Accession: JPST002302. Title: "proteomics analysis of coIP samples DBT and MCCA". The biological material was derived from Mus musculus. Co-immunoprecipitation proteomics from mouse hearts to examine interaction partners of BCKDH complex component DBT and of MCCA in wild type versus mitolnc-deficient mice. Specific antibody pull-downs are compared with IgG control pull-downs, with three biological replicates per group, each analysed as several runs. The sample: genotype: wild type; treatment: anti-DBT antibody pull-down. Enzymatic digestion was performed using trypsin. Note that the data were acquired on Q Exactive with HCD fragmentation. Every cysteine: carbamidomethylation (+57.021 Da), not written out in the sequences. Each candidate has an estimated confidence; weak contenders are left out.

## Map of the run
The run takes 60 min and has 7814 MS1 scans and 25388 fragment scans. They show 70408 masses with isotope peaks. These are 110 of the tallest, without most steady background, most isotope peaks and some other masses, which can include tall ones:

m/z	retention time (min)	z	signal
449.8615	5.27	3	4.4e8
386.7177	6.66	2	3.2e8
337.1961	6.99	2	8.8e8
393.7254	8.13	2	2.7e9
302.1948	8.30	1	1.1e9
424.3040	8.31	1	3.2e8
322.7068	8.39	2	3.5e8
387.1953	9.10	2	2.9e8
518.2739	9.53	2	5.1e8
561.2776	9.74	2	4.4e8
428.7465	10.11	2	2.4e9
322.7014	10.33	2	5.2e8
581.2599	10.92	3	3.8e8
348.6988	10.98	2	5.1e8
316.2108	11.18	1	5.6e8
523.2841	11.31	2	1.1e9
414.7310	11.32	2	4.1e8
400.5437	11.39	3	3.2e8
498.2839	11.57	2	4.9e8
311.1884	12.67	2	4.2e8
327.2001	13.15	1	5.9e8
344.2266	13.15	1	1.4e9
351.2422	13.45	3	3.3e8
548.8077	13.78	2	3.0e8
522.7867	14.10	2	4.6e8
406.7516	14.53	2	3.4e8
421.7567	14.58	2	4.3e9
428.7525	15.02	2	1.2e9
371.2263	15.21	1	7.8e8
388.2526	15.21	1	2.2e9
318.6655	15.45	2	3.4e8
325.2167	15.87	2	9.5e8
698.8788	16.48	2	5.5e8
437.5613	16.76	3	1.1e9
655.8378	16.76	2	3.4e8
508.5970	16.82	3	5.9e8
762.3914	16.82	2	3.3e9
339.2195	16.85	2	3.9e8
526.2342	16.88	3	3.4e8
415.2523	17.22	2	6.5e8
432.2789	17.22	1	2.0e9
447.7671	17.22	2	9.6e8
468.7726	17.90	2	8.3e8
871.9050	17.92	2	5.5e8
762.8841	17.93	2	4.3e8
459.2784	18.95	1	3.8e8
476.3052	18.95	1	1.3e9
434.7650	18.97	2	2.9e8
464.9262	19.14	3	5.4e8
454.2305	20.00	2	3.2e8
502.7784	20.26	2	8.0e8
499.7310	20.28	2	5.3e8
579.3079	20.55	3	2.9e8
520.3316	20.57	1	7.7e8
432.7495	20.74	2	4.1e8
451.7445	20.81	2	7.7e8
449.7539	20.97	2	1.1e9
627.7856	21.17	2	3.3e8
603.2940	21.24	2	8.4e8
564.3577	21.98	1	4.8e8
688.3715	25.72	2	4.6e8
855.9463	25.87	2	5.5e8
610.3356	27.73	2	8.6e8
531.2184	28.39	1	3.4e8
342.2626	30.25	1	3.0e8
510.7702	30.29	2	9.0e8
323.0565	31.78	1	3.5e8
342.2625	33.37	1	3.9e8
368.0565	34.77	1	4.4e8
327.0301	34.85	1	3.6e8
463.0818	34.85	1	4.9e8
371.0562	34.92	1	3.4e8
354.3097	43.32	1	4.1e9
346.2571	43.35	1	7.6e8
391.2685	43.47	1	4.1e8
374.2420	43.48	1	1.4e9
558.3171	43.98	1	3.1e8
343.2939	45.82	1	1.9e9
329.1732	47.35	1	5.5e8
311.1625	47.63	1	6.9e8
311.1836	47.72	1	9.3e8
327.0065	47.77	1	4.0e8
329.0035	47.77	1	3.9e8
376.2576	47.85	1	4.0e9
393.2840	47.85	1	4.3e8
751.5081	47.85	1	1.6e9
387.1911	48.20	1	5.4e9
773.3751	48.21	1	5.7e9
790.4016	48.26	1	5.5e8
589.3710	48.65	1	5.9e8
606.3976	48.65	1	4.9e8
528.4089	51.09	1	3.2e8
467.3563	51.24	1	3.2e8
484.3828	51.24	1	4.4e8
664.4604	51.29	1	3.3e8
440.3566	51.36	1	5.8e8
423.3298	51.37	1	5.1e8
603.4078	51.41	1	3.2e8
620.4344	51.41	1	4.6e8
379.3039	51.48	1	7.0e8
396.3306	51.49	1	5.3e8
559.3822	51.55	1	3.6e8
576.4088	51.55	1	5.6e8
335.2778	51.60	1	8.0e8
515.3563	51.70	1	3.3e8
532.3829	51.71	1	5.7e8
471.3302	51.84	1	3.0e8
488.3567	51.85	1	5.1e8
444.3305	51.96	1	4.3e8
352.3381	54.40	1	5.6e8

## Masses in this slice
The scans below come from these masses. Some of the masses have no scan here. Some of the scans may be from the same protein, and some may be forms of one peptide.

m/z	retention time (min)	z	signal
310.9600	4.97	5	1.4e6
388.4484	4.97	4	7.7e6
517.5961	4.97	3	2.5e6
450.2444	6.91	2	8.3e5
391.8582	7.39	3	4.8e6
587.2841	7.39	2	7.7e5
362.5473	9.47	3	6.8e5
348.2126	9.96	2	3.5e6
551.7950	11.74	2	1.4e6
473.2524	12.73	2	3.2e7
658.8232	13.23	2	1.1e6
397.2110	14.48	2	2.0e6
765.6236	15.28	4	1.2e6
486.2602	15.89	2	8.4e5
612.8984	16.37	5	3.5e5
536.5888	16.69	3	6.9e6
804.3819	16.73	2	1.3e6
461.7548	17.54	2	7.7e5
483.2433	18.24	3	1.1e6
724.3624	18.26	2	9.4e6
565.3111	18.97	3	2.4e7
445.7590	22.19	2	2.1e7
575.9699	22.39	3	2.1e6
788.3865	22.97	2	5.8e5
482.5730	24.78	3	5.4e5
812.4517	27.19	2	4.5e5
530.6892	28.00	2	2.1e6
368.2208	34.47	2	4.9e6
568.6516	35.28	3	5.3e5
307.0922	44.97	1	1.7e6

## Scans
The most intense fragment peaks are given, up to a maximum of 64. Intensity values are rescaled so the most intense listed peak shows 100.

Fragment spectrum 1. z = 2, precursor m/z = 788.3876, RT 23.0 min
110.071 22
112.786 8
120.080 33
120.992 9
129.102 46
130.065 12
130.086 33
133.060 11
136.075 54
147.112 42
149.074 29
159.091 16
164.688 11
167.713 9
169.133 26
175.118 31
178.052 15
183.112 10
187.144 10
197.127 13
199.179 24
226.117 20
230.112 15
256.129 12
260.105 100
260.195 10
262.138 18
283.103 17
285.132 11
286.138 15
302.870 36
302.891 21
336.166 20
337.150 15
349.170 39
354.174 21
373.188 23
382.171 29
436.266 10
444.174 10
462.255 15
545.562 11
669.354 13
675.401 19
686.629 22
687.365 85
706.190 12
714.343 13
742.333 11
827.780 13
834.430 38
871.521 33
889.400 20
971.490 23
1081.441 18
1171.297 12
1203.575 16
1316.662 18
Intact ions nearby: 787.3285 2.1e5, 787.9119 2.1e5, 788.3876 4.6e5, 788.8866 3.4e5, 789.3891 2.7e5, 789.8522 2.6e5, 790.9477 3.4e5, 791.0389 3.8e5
Peaks accounted for: 147.112 y1 +K; 262.138 y2 +D; 349.170 y3 +S; 462.255 y4 +I; 687.365 y7 +PGA; 834.430 y8 +F; 971.490 y9 +H; 1203.575 y11 +MT; 1316.662 y12 +I; 260.105 b2 +MQ; 373.188 b3 +I; 742.333 b6 +MTH; 889.400 b7 +F; 129.102 y1-H2O; 130.086 y1-NH3; 669.354 y7-H2O; 714.343 y13-NH3++; 226.117 int PGA; 285.132 int HF; 110.071 immonium H; 120.080 immonium F
Peptide call: MQIMTHFPGAISDK (very high)

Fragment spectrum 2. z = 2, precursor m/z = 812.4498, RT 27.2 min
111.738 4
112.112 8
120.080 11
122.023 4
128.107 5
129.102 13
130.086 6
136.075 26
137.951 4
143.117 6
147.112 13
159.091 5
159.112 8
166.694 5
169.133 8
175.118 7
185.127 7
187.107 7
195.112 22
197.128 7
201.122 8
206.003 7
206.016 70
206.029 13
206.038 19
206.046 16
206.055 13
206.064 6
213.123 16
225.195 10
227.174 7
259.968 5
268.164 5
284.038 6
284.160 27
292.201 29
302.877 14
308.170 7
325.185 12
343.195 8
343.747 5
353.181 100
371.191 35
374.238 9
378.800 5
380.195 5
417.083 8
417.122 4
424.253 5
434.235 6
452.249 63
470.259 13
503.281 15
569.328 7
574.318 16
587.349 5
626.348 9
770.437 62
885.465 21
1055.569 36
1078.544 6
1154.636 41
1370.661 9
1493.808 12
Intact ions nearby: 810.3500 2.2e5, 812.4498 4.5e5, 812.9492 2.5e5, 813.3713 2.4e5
Peaks accounted for: 147.112 y1 +K; 374.238 y3 +NI; 503.281 y4 +E; 574.318 y5 +A; 770.437 y7 +PV; 885.465 y8 +D; 1055.569 y10 +GI; 1154.636 y11 +V; 213.123 b2 +(+42.01)-LG; 284.160 b3 +A; 371.191 b4 +S; 470.259 b5 +V; 569.328 b6 +V; 626.348 b7 +G; 129.102 y1-H2O; 130.086 y1-NH3; 434.235 y8-H2O++; 195.112 b2-H2O; 353.181 b4-H2O; 452.249 b5-H2O; 128.107 a1; 185.127 a2; 343.195 a4; 159.112 int SV-CO; 169.133 int PV-CO; 187.107 int SV; 197.128 int PV; 268.164 int PVA
Peptide call: (+42.01)-LGASVVGIDPVAENIK (high)

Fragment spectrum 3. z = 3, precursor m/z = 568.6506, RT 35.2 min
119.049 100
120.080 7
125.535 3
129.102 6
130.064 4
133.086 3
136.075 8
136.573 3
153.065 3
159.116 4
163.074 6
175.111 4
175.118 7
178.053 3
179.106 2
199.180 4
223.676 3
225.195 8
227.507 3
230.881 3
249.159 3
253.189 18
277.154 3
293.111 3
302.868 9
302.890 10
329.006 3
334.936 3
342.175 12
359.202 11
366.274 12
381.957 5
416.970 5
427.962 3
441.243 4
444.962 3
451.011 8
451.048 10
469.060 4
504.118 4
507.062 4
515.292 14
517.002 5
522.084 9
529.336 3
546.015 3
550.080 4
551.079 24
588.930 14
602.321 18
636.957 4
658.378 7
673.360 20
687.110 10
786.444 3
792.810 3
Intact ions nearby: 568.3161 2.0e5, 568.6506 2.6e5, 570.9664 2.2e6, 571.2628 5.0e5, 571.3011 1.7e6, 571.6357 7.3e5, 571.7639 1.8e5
Peaks accounted for: 175.118 y1 +R; 359.202 y3 +PS; 515.292 y5 +GV; 602.321 y6 +S; 673.360 y7 +A; 786.444 y8 +L; 253.189 b2 +(+26.02)-LL; 366.274 b3 +I; 529.336 b4 +Y; 342.175 y3-NH3; 441.243 y4-NH3; 225.195 a2; 136.075 immonium Y
Peptide call: (+26.02)-LLIYSTSNLASGVPSR (high)

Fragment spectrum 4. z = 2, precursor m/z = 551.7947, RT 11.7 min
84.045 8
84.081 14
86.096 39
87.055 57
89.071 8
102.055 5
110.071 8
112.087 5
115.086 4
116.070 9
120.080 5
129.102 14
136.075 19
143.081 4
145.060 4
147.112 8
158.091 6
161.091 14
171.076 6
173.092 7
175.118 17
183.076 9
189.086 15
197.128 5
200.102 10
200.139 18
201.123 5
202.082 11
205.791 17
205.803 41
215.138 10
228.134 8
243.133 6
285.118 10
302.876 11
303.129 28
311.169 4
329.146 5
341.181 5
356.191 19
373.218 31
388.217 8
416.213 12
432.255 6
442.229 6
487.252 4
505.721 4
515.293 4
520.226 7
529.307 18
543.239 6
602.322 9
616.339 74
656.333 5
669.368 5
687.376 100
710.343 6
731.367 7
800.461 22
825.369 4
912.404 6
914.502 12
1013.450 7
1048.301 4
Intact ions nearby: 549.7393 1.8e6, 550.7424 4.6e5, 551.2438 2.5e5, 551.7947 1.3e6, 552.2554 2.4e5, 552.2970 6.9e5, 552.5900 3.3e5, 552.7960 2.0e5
Peaks accounted for: 175.118 y1 +R; 373.218 y3 +PT; 529.307 y5 +GV; 616.339 y6 +S; 687.376 y7 +A; 800.461 y8 +L; 914.502 y9 +N; 189.086 b2 +TS; 303.129 b3 +N; 416.213 b4 +L; 487.252 b5 +A; 158.091 y1-NH3; 356.191 y3-NH3; 669.368 y7-H2O; 171.076 b2-H2O; 285.118 b3-H2O; 161.091 a2; 388.217 a4; 145.060 int SG; 197.128 int VP; 200.139 int NL-CO; 202.082 int SN; 228.134 int NL; 341.181 int SGVP; 86.096 immonium L/I; 87.055 immonium N; 112.087 immonium R-NH3
Peptide call: TSNLASGVPTR (very high)

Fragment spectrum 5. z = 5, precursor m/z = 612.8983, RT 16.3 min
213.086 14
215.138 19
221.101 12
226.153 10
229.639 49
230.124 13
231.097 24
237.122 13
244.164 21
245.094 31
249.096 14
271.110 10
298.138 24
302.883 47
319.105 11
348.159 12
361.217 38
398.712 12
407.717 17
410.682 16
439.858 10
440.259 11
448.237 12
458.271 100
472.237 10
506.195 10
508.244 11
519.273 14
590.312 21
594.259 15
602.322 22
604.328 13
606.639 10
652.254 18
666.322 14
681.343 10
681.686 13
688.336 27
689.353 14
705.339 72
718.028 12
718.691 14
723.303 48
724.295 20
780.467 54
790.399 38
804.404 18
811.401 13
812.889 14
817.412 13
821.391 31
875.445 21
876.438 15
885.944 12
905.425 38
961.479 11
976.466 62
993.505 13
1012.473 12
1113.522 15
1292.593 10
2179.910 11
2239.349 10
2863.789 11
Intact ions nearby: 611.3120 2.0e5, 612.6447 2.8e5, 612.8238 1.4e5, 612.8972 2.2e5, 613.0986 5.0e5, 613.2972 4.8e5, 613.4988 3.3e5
Peaks accounted for: 361.217 y3 +SVR; 458.271 y4 +P; 229.639 y4++; 602.322 y6 +GS; 689.353 y7 +S; 790.399 y8 +T; 905.425 y9 +N(+0.98); 976.466 y10 +A; 1113.522 y11 +H; 821.391 y17++; 594.259 b5; 723.303 b6 +E; 410.682 b7++ +P; 440.259 y4-H2O; 876.438 y18-H2O++; 298.138 int EPA
Peptide call: AQEHQEPAESALKGETGALHAN(+0.98)TSGSPSVR (high)

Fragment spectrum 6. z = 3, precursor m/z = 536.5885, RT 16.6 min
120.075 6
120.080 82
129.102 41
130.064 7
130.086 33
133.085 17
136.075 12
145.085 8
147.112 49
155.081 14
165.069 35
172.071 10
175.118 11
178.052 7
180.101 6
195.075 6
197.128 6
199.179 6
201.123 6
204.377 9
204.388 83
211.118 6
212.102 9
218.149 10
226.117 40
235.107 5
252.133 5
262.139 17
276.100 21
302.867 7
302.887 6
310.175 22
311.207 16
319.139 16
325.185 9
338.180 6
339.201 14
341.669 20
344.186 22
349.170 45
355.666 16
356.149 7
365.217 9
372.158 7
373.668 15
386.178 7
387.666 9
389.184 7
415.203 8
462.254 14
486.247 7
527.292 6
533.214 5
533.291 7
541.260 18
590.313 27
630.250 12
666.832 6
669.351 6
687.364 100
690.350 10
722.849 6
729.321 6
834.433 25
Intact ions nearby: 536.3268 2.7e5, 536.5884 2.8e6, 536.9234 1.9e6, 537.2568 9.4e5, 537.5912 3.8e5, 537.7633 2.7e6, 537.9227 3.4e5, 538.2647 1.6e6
Against scan 1, this peptide measures about 31.98 Da heavier. Recurring here: scan 1's y1, y2, y3, y4, y7 and y8.
Peaks accounted for: 147.112 y1 +K; 262.139 y2 +D; 349.170 y3 +S; 462.254 y4 +I; 533.291 y5 +A; 590.313 y6 +G; 687.364 y7 +P; 344.186 y7++; 834.433 y8 +F; 486.247 y9++ +H; 666.832 y12++ +IM(+15.99)T; 276.100 b2 +M(+15.99)Q; 389.184 b3 +I; 387.666 b6++ +M(+15.99)TH; 129.102 y1-H2O; 130.086 y1-NH3; 669.351 y7-H2O; 212.102 b2-CH4SO; 325.185 b3-CH4SO; 372.158 b3-NH3; 155.081 int PG; 201.123 int IS; 226.117 int PGA; 339.201 int PGAI; 386.178 int THF; 533.214 int M(+15.99)THF; 541.260 int PGAISD; 120.080 immonium F
Peptide call: M(+15.99)QIM(+15.99)THFPGAISDK (very high)

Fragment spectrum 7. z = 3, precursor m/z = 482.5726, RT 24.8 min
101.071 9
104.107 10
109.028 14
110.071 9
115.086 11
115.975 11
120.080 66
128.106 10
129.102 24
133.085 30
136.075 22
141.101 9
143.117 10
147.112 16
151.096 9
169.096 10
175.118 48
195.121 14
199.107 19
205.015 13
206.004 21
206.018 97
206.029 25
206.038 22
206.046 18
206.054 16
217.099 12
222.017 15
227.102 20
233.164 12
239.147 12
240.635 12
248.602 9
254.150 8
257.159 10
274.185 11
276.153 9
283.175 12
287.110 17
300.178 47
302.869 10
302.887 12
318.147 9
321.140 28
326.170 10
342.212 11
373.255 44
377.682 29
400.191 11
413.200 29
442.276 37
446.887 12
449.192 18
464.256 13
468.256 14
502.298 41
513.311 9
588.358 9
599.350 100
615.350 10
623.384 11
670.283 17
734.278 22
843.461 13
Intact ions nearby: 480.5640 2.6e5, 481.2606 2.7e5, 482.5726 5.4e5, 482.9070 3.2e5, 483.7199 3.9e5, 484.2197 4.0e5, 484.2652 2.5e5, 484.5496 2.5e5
Peaks accounted for: 175.118 y1 +R; 274.185 y2 +V; 373.255 y3 +V; 502.298 y4 +E; 599.350 y5 +P; 300.178 y5++; 318.147 b2 +(+42.01)-KM(+15.99); 734.278 b5 +WDD; 257.159 y2-NH3; 254.150 b2-CH4SO; 670.283 b5-CH4SO; 143.117 a1; 326.170 int DLP
Peptide call: (+42.01)-KM(+15.99)WDDLPEVVR (low) / K(+42.01)M(+15.99)WDDLPEVVR (very low)

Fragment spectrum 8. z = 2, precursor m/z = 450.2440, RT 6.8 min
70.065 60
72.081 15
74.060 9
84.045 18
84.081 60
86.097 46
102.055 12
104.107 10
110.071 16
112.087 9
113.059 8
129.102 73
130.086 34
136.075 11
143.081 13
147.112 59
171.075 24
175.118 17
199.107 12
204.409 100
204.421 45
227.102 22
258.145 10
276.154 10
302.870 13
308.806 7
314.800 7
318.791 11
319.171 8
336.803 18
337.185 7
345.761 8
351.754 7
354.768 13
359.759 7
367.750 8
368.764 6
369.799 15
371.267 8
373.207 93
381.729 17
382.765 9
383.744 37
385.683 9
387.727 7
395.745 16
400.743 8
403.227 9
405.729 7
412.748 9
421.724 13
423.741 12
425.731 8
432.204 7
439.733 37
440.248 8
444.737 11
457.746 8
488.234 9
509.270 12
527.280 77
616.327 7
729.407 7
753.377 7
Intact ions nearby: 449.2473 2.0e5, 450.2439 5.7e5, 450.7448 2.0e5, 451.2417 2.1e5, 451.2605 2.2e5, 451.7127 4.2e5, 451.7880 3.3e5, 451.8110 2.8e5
Peaks accounted for: 147.112 y1 +K; 276.154 y2 +E; 373.207 y3 +P; 488.234 y4 +D; 616.327 y5 +K; 729.407 y6 +L; 171.075 b2 +(+26.02)-SG; 527.280 b5 +LKD; 753.377 b7 +PE; 129.102 y1-H2O; 130.086 y1-NH3; 258.145 y2-H2O; 509.270 b5-H2O; 143.081 a2; 70.065 immonium P; 84.045 immonium E-H2O; 84.081 immonium K-NH3; 86.097 immonium L/I; 102.055 immonium E
Peptide call: (+26.02)-SGLKDPEK (moderate)

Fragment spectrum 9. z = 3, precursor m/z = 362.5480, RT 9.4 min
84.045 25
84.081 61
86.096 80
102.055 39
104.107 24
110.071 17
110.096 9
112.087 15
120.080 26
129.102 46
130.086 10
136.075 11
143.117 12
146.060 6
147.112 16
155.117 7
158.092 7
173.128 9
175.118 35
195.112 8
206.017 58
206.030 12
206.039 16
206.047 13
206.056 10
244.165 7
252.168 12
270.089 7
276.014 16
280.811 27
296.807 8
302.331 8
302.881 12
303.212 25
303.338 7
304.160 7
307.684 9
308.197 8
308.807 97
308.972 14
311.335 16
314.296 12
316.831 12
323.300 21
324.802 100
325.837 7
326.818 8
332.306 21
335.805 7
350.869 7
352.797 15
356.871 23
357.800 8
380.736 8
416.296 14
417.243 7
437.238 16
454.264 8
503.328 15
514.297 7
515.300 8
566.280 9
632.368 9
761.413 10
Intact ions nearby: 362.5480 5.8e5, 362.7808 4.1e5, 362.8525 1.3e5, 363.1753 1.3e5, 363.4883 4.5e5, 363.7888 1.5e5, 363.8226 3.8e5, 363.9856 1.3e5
Peaks accounted for: 175.118 y1 +R; 303.212 y2 +K; 416.296 y3 +L; 503.328 y4 +S; 252.168 y4++; 632.368 y5 +E; 761.413 y6 +E; 155.117 b1 +(+26.02)-K; 454.264 b4 +GIE; 158.092 y1-NH3; 307.684 y5-H2O++; 195.112 b2-NH3; 308.197 b3-NH3; 437.238 b4-NH3; 566.280 b5-NH3; 356.871 precursor-NH3+++; 84.045 immonium E-H2O; 84.081 immonium K-NH3; 86.096 immonium L/I; 102.055 immonium E; 112.087 immonium R-NH3
Peptide call: (+26.02)-KGIEESLKR (moderate)

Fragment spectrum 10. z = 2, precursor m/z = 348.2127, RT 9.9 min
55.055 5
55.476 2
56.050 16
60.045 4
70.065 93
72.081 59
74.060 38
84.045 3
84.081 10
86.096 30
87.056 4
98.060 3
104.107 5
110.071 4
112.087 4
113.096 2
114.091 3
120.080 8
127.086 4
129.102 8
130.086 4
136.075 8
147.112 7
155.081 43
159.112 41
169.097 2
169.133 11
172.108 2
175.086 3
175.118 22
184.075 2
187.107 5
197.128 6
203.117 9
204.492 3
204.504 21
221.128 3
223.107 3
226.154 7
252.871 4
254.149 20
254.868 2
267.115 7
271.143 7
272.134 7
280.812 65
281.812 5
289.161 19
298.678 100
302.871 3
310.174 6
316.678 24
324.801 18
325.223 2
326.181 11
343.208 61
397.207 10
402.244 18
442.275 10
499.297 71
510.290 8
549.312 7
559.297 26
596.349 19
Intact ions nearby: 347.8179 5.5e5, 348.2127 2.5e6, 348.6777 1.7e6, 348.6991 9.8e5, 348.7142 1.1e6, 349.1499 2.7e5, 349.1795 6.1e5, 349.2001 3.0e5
Peaks accounted for: 175.118 y1 +R; 343.208 y3 +PA; 442.275 y4 +V; 499.297 y5 +G; 596.349 y6 +P; 298.678 y6++; 197.128 b2 +VP; 254.149 b3 +G; 326.181 y3-NH3; 169.133 a2; 226.154 a3; 127.086 int PG-CO; 155.081 int PG; 169.097 int PA; 70.065 immonium P; 72.081 immonium V; 112.087 immonium R-NH3
Peptide call: VPGVPAR (very high)

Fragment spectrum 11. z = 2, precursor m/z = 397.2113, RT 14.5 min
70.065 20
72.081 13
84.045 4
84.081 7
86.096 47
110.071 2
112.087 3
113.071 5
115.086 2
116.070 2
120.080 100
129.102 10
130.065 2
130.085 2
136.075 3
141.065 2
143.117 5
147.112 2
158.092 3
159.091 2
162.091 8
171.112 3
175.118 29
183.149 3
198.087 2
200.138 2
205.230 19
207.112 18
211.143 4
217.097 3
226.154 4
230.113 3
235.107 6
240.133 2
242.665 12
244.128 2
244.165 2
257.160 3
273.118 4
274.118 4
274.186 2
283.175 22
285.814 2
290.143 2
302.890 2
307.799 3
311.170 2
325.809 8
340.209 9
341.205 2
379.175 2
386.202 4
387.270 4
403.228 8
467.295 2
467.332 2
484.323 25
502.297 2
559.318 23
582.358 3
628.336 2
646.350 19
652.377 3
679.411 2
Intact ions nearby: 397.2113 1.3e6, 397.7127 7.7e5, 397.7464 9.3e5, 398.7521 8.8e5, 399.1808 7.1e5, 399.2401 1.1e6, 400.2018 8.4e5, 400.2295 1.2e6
Peaks accounted for: 175.118 y1 +R; 290.143 y2 +D; 403.228 y3 +L; 502.297 y4 +V; 559.318 y5 +G; 646.350 y6 +S; 235.107 b2 +FS; 158.092 y1-NH3; 273.118 y2-NH3; 386.202 y3-NH3; 628.336 y6-H2O; 217.097 b2-H2O; 274.118 b3-H2O; 207.112 a2; 244.128 int SGV; 72.081 immonium V; 86.096 immonium L/I; 112.087 immonium R-NH3; 120.080 immonium F
Peptide call: FSGVLDR (very high)

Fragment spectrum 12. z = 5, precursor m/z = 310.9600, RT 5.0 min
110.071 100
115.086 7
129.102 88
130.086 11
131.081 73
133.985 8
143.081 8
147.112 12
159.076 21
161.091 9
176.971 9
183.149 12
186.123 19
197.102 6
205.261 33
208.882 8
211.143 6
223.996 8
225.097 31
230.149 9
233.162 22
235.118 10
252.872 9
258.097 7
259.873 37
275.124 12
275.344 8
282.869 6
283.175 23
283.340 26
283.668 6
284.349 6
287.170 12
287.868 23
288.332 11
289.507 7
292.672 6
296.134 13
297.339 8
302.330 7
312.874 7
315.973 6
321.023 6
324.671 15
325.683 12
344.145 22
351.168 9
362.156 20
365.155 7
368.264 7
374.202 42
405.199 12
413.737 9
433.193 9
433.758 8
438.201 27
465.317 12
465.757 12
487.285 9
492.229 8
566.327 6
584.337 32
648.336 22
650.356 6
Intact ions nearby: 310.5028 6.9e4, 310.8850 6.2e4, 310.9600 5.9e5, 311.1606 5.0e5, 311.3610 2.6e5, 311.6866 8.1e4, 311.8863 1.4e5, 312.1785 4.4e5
Peaks accounted for: 147.112 y1 +K; 351.168 y3 +GM(+15.99); 438.201 y4 +S; 648.336 y6 +PL; 324.671 y6++; 465.757 y9++ +PGK; 129.102 y1-H2O; 130.086 y1-NH3; 230.149 y2-CH4SO; 287.170 y3-CH4SO; 374.202 y4-CH4SO; 487.285 y5-CH4SO; 584.337 y6-CH4SO; 292.672 y6-CH4SO++; 433.758 y9-CH4SO++; 161.091 a2; 283.175 int PGK; 296.134 int ASH; 344.145 int SHH-H2O; 362.156 int SHH; 433.193 int ASHH; 110.071 immonium H
Peptide call: TSASHHPGKPLSGM(+15.99)K (high)

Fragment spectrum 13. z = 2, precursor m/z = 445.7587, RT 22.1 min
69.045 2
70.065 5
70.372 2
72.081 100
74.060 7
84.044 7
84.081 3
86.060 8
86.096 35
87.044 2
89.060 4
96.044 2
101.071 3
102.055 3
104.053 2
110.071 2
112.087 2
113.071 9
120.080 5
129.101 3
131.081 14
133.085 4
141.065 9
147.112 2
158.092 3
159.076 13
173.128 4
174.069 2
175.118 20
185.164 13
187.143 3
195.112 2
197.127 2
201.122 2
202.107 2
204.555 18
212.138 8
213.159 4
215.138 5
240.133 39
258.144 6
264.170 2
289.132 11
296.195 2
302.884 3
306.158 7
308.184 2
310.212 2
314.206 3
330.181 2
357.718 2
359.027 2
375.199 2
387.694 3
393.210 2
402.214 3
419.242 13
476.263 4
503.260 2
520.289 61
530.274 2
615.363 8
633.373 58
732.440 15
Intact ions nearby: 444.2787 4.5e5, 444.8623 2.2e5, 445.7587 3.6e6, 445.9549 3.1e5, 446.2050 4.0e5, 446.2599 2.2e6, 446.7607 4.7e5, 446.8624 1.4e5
Peaks accounted for: 175.118 y1 +R; 306.158 y2 +M; 419.242 y3 +L; 520.289 y4 +T; 633.373 y5 +L; 732.440 y6 +V; 159.076 b2 +GT; 258.144 b3 +V; 158.092 y1-NH3; 289.132 y2-NH3; 402.214 y3-NH3; 503.260 y4-NH3; 615.363 y5-H2O; 308.184 y5-H2O++; 357.718 y6-H2O++; 141.065 b2-H2O; 240.133 b3-H2O; 131.081 a2; 173.128 int TV-CO; 185.164 int VL-CO; 187.143 int LT-CO; 197.127 int LT-H2O; 201.122 int TV; 213.159 int VL; 215.138 int LT; 296.195 int TVL-H2O; 314.206 int TVL; 72.081 immonium V; 74.060 immonium T; 86.096 immonium L/I; 104.053 immonium M; 112.087 immonium R-NH3
Peptide call: GTVLTLMR (very high)

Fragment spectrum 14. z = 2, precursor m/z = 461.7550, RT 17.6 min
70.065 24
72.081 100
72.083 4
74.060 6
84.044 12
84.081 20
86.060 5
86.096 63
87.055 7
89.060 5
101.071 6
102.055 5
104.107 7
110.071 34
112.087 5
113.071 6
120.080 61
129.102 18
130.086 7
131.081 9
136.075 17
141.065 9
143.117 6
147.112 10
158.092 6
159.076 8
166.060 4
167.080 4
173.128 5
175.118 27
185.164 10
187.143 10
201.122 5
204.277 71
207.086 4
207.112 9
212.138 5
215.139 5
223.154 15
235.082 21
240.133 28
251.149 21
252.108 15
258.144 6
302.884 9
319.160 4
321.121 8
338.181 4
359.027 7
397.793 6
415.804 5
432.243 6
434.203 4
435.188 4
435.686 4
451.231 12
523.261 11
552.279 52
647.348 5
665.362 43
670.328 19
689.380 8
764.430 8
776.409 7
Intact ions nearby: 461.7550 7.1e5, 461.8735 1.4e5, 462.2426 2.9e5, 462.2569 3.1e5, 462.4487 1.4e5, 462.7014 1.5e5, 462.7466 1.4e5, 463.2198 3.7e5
Against scan 13, this peptide measures about 31.99 Da heavier. Recurring here: that scan's b2, b3 and y1. Moved by the same mass: that scan's y3 to 451.231, y4 to 552.279, y5 to 665.362, y6 to 764.430.
Peaks accounted for: 175.118 y1 +R; 451.231 y3 +LM(+31.99); 552.279 y4 +T; 665.362 y5 +L; 764.430 y6 +V; 159.076 b2 +GT; 258.144 b3 +V; 158.092 y1-NH3; 321.121 y2-NH3; 434.203 y3-NH3; 647.348 y5-H2O; 141.065 b2-H2O; 240.133 b3-H2O; 131.081 a2; 173.128 int TV-CO; 187.143 int LT-CO; 201.122 int TV; 215.139 int LT; 72.081 immonium V; 74.060 immonium T; 86.096 immonium L/I; 112.087 immonium R-NH3
Peptide call: GTVLTLM(+31.99)R (high)

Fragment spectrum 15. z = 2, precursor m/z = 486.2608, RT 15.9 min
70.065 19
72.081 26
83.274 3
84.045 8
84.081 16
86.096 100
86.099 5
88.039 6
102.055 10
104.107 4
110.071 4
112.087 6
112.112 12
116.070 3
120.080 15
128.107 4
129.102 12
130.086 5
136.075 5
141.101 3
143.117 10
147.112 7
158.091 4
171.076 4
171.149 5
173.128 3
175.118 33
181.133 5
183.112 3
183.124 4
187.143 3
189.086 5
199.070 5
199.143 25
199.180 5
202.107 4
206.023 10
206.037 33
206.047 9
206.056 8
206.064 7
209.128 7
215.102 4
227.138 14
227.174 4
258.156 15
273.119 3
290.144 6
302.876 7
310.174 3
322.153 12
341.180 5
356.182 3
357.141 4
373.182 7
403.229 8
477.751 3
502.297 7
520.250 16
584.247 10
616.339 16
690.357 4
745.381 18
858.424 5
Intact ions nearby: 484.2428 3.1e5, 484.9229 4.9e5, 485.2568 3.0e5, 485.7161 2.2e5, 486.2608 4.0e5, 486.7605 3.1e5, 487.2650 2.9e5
Peaks accounted for: 175.118 y1 +R; 290.144 y2 +D; 403.229 y3 +I; 502.297 y4 +V; 616.339 y5 +N; 745.381 y6 +E; 227.138 b2 +(+26.02)-LS; 356.182 b3 +E; 158.091 y1-NH3; 273.119 y2-NH3; 209.128 b2-H2O; 112.112 a1; 199.143 a2; 477.751 precursor-NH3++; 72.081 immonium V; 84.045 immonium E-H2O; 86.096 immonium L/I; 88.039 immonium D; 102.055 immonium E; 112.087 immonium R-NH3
Peptide call: (+26.02)-LSENVIDR (low)

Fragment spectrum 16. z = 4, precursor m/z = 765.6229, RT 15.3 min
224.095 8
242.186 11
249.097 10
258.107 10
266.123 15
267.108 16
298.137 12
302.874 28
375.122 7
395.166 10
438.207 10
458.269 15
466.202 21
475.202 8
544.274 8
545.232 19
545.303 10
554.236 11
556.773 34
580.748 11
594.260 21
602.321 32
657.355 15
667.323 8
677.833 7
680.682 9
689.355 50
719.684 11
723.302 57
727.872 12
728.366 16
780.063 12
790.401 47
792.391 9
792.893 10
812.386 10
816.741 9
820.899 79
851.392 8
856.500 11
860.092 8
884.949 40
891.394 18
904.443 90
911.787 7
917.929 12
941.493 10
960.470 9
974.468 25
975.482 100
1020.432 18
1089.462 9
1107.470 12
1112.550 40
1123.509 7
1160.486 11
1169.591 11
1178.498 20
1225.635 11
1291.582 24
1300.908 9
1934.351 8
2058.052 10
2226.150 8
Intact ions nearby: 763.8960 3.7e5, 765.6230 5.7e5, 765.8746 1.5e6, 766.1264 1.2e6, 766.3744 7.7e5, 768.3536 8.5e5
Compared with scan 5, this peptide measures about 0.99 Da lighter. The peaks in common include that scan's b5, b6, y4, y6, y7 and y8. Shifted by that mass, divided by the ion's charge: that scan's y9 to 904.443, y10 to 975.482, y11 to 1112.550, y17++ to 820.899.
Peaks accounted for: 458.269 y4; 545.303 y5 +S; 602.321 y6 +G; 689.355 y7 +S; 790.401 y8 +T; 904.443 y9 +N; 975.482 y10 +A; 1112.550 y11 +H; 556.773 y11++; 1225.635 y12 +L; 727.872 y15++ +TGA; 792.391 y16++ +E; 820.899 y17++ +G; 884.949 y18++ +K; 941.493 y19++ +L; 680.682 y21+++ +SA; 466.202 b4; 594.260 b5 +Q; 723.302 b6 +E; 891.394 b8 +PA; 1020.432 b9 +E; 1107.470 b10 +S; 554.236 b10++; 1178.498 b11 +A; 1291.582 b12 +L; 917.929 b18++; 974.468 b19++ +L; 812.386 y17-NH3++; 1089.462 b10-H2O; 545.232 b10-H2O++; 1160.486 b11-H2O; 580.748 b11-H2O++; 438.207 a4; 242.186 int LK; 249.097 int EH-H2O; 258.107 int QE; 266.123 int HQ; 267.108 int EH; 298.137 int EPA; 395.166 int QEH; 792.893 y16++ M+1
Peptide call: AQEHQEPAESALKGETGALHANTSGSPSVR (very high)

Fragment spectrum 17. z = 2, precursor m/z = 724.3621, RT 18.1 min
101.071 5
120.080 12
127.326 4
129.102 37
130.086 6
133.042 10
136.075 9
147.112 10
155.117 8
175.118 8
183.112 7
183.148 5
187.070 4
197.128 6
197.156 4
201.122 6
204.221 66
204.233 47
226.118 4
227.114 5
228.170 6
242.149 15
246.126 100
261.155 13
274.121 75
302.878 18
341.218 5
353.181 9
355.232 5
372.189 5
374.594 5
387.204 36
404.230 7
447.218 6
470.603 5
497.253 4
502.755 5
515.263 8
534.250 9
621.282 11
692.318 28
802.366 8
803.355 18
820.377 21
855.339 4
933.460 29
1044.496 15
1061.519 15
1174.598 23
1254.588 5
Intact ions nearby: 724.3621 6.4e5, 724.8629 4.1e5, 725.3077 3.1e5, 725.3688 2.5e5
Peaks accounted for: 147.112 y1 +K; 261.155 y2 +N; 447.218 y4 +GE; 534.250 y5 +S; 621.282 y6 +S; 692.318 y7 +A; 820.377 y8 +Q; 933.460 y9 +I; 1061.519 y10 +Q; 1174.598 y11 +L; 274.121 b2 +CL; 387.204 b3 +L; 515.263 b4 +Q; 129.102 y1-H2O; 130.086 y1-NH3; 372.189 y3-H2O; 802.366 y8-H2O; 803.355 y8-NH3; 1044.496 y10-NH3; 497.253 b4-H2O; 133.042 a1; 246.126 a2; 187.070 int GE; 242.149 int LQ; 355.232 int LLQ; 101.071 immonium Q
Peptide call: CLLQIQASSGENK (very high)

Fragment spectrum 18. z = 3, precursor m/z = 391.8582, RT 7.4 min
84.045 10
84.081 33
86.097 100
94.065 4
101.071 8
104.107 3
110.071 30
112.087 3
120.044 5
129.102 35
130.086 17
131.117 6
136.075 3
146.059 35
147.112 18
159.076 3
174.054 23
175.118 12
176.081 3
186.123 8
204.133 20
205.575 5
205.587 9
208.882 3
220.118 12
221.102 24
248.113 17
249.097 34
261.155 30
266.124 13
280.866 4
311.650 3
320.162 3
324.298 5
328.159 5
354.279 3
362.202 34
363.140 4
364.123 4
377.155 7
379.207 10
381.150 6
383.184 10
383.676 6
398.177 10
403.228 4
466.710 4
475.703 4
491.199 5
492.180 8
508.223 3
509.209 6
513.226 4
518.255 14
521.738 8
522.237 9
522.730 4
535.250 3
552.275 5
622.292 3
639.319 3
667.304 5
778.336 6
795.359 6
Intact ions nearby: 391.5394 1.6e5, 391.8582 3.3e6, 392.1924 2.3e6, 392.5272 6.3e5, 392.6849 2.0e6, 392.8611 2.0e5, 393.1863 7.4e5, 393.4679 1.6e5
Peaks accounted for: 147.112 y1 +K; 204.133 y2 +G; 261.155 y3 +G; 552.275 y6 +SGF; 639.319 y7 +S; 320.162 y7++; 535.250 b4; 622.292 b5 +S; 311.650 b5++; 383.676 b7++ +SG; 129.102 y1-H2O; 130.086 y1-NH3; 186.123 y2-H2O; 101.071 a1; 84.045 immonium Q-NH3; 84.081 immonium K-NH3; 136.075 immonium Y
Peptide call: QKDYSSGFGGK (high)

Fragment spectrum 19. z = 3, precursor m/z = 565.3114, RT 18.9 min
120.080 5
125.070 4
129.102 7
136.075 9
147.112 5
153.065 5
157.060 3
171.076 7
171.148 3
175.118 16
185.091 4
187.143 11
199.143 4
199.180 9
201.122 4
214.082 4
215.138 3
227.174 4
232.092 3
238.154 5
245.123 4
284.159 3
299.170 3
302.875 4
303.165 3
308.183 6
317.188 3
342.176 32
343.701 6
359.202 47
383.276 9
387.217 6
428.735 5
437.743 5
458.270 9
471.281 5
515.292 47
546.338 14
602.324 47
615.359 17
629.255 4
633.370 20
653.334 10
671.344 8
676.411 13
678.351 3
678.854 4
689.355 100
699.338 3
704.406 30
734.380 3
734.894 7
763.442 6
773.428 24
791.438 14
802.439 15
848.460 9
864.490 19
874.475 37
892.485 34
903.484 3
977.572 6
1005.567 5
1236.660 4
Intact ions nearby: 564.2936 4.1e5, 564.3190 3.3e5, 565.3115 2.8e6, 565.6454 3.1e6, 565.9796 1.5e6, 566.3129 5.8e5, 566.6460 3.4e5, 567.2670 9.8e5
Peaks accounted for: -
Peptide call: unidentified

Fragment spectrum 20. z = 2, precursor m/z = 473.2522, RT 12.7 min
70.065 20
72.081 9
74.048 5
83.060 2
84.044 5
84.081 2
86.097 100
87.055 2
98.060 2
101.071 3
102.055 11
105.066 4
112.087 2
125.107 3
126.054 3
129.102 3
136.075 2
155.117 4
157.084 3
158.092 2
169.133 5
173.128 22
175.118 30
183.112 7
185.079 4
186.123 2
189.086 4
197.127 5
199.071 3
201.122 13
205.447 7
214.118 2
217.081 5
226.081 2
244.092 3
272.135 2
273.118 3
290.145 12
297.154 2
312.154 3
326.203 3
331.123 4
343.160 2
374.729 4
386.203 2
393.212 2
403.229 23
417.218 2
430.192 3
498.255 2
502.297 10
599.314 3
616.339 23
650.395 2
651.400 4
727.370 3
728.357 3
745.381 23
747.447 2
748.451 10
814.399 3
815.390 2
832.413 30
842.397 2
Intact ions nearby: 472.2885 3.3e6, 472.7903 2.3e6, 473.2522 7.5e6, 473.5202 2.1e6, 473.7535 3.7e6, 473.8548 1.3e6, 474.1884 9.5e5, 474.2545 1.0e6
Peaks accounted for: 175.118 y1 +R; 290.145 y2 +D; 403.229 y3 +I; 502.297 y4 +V; 616.339 y5 +N; 745.381 y6 +E; 832.413 y7 +S; 201.122 b2 +LS; 158.092 y1-NH3; 272.135 y2-H2O; 273.118 y2-NH3; 386.203 y3-NH3; 599.314 y5-NH3; 727.370 y6-H2O; 728.357 y6-NH3; 814.399 y7-H2O; 815.390 y7-NH3; 183.112 b2-H2O; 312.154 b3-H2O; 173.128 a2; 186.123 int NV-CO; 189.086 int SE-CO; 199.071 int SE-H2O; 214.118 int NV; 217.081 int SE; 226.081 int EN-H2O; 244.092 int EN; 331.123 int SEN; 343.160 int ENV; 430.192 int SENV; 72.081 immonium V; 84.044 immonium E-H2O; 86.097 immonium L/I; 87.055 immonium N; 102.055 immonium E; 112.087 immonium R-NH3
Peptide call: LSENVIDR (very high)

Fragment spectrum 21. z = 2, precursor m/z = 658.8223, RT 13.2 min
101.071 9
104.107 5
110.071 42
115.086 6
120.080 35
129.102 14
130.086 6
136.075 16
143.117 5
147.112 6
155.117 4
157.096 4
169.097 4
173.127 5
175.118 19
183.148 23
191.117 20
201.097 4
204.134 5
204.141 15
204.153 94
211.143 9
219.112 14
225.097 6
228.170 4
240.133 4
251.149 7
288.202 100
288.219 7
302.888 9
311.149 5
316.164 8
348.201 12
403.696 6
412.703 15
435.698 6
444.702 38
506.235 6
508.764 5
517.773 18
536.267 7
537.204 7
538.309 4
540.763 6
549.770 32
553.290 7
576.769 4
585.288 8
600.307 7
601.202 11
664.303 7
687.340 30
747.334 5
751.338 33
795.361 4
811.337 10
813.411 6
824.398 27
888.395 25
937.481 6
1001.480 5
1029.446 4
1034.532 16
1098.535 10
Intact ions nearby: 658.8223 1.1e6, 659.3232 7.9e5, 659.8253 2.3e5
Peaks accounted for: 175.118 y1 +R; 288.202 y2 +L; 664.303 y5 +M(+15.99)ND; 751.338 y6 +S; 888.395 y7 +H; 444.702 y7++; 1001.480 y8 +L; 1098.535 y9 +P; 549.770 y9++; 585.288 y10++ +A; 219.112 b2 +FA; 316.164 b3 +P; 1029.446 b9; 600.307 y5-CH4SO; 687.340 y6-CH4SO; 824.398 y7-CH4SO; 412.703 y7-CH4SO++; 435.698 y7-H2O++; 937.481 y8-CH4SO; 1034.532 y9-CH4SO; 517.773 y9-CH4SO++; 540.763 y9-H2O++; 553.290 y10-CH4SO++; 576.769 y10-NH3++; 191.117 a2; 169.097 int AP; 183.148 int PL-CO; 211.143 int PL; 225.097 int HS; 251.149 int LH; 348.201 int PLH; 110.071 immonium H; 120.080 immonium F
Peptide call: FAPLHSM(+15.99)NDLR (very high)

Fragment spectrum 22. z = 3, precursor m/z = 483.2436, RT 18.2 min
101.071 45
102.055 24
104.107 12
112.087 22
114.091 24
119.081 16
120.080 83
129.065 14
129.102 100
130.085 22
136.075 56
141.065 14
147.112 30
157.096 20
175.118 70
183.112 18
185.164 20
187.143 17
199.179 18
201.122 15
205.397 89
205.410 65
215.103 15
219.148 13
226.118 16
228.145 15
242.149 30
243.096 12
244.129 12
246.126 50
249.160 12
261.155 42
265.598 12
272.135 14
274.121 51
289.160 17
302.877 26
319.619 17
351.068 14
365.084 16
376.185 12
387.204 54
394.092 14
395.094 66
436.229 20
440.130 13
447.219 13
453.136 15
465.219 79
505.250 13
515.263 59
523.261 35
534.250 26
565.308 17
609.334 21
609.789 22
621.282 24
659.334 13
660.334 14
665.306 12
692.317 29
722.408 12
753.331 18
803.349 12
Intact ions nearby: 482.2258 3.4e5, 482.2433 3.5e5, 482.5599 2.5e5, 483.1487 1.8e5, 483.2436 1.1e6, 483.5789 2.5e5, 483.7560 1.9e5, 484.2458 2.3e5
Same neutral mass as scan 17, in a different charge state and at about the same time. Shared peaks include that scan's b3, b4, y1, y2, y4, y5, y6 and y7.
Peaks accounted for: 147.112 y1 +K; 261.155 y2 +N; 447.219 y4 +GE; 534.250 y5 +S; 621.282 y6 +S; 692.317 y7 +A; 274.121 b2 +CL; 387.204 b3 +L; 515.263 b4 +Q; 129.102 y1-H2O; 130.085 y1-NH3; 244.129 y2-NH3; 803.349 y8-NH3; 246.126 a2; 101.071 immonium Q; 102.055 immonium E
Peptide call: CLLQIQASSGENK (very high)

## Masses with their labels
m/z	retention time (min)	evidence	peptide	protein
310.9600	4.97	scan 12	TSASHHPGKPLSGM(+15.99)K	Coq3
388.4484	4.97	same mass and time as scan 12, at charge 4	TSASHHPGKPLSGM(+15.99)K	Coq3
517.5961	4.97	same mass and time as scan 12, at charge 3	TSASHHPGKPLSGM(+15.99)K	Coq3
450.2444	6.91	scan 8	(+26.02)-SGLKDPEK (uncertain)	Bdh1, if the peptide is right
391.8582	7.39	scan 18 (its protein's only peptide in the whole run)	QKDYSSGFGGK	Cttn (rests on one peptide)
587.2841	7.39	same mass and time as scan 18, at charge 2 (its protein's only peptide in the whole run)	QKDYSSGFGGK	Cttn (rests on one peptide)
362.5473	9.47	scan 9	(+26.02)-KGIEESLKR (uncertain)	Hadh, if the peptide is right
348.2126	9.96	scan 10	VPGVPAR	a variant or close relative of Anti-human Langerin 2G3 lambda chain (G0YP42)
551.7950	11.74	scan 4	TSNLASGVPTR	a variant or close relative of Igk
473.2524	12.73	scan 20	LSENVIDR	Chchd3
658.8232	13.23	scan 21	FAPLHSM(+15.99)NDLR	Coq3
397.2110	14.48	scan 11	FSGVLDR	a variant or close relative of Igk
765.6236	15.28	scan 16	AQEHQEPAESALKGETGALHANTSGSPSVR	Coq3
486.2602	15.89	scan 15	(+26.02)-LSENVIDR (uncertain)	Chchd3, if the peptide is right
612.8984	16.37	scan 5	AQEHQEPAESALKGETGALHAN(+0.98)TSGSPSVR	Coq3
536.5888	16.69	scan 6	M(+15.99)QIM(+15.99)THFPGAISDK	Bdh1
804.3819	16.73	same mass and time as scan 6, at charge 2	M(+15.99)QIM(+15.99)THFPGAISDK	Bdh1
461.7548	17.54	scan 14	GTVLTLM(+31.99)R	Slc25a20
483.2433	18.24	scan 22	CLLQIQASSGENK	Slc25a20
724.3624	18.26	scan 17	CLLQIQASSGENK	Slc25a20
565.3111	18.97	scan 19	not assigned	-
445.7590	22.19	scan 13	GTVLTLMR	Slc25a20
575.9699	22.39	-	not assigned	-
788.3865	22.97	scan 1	MQIMTHFPGAISDK	Bdh1
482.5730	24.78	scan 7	(+42.01)-KM(+15.99)WDDLPEVVR (site uncertain)	Bdh1
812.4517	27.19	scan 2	(+42.01)-LGASVVGIDPVAENIK	Coq3
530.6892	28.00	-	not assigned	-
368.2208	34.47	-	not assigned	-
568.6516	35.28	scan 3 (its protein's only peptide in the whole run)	(+26.02)-LLIYSTSNLASGVPSR	Igkv4-80 (rests on one peptide)
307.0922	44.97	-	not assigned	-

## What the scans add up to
- Scans 1, 6 and 7: 2 peptides of D-beta-hydroxybutyrate dehydrogenase, mitochondrial (Bdh1, Q80XN0). These scans cover residues 259-269 and 326-339 of its 343 residues. Scan 8 may belong here too.
- Scans 2, 5, 12, 16 and 21: 4 peptides of Ubiquinone biosynthesis O-methyltransferase, mitochondrial (Coq3, Q8BMS4). These scans cover residues 115-125, 136-150, 168-183 and 336-365 of its 370 residues.
- Scans 4 and 11: 2 peptides of Igk protein (Igk, Q58EU8) or of its close relatives.
- Scans 13, 14, 17 and 22: 2 peptides of Mitochondrial carnitine/acylcarnitine carrier protein (Slc25a20, Q9Z2Z6). These scans cover residues 136-148 and 171-178 of its 301 residues.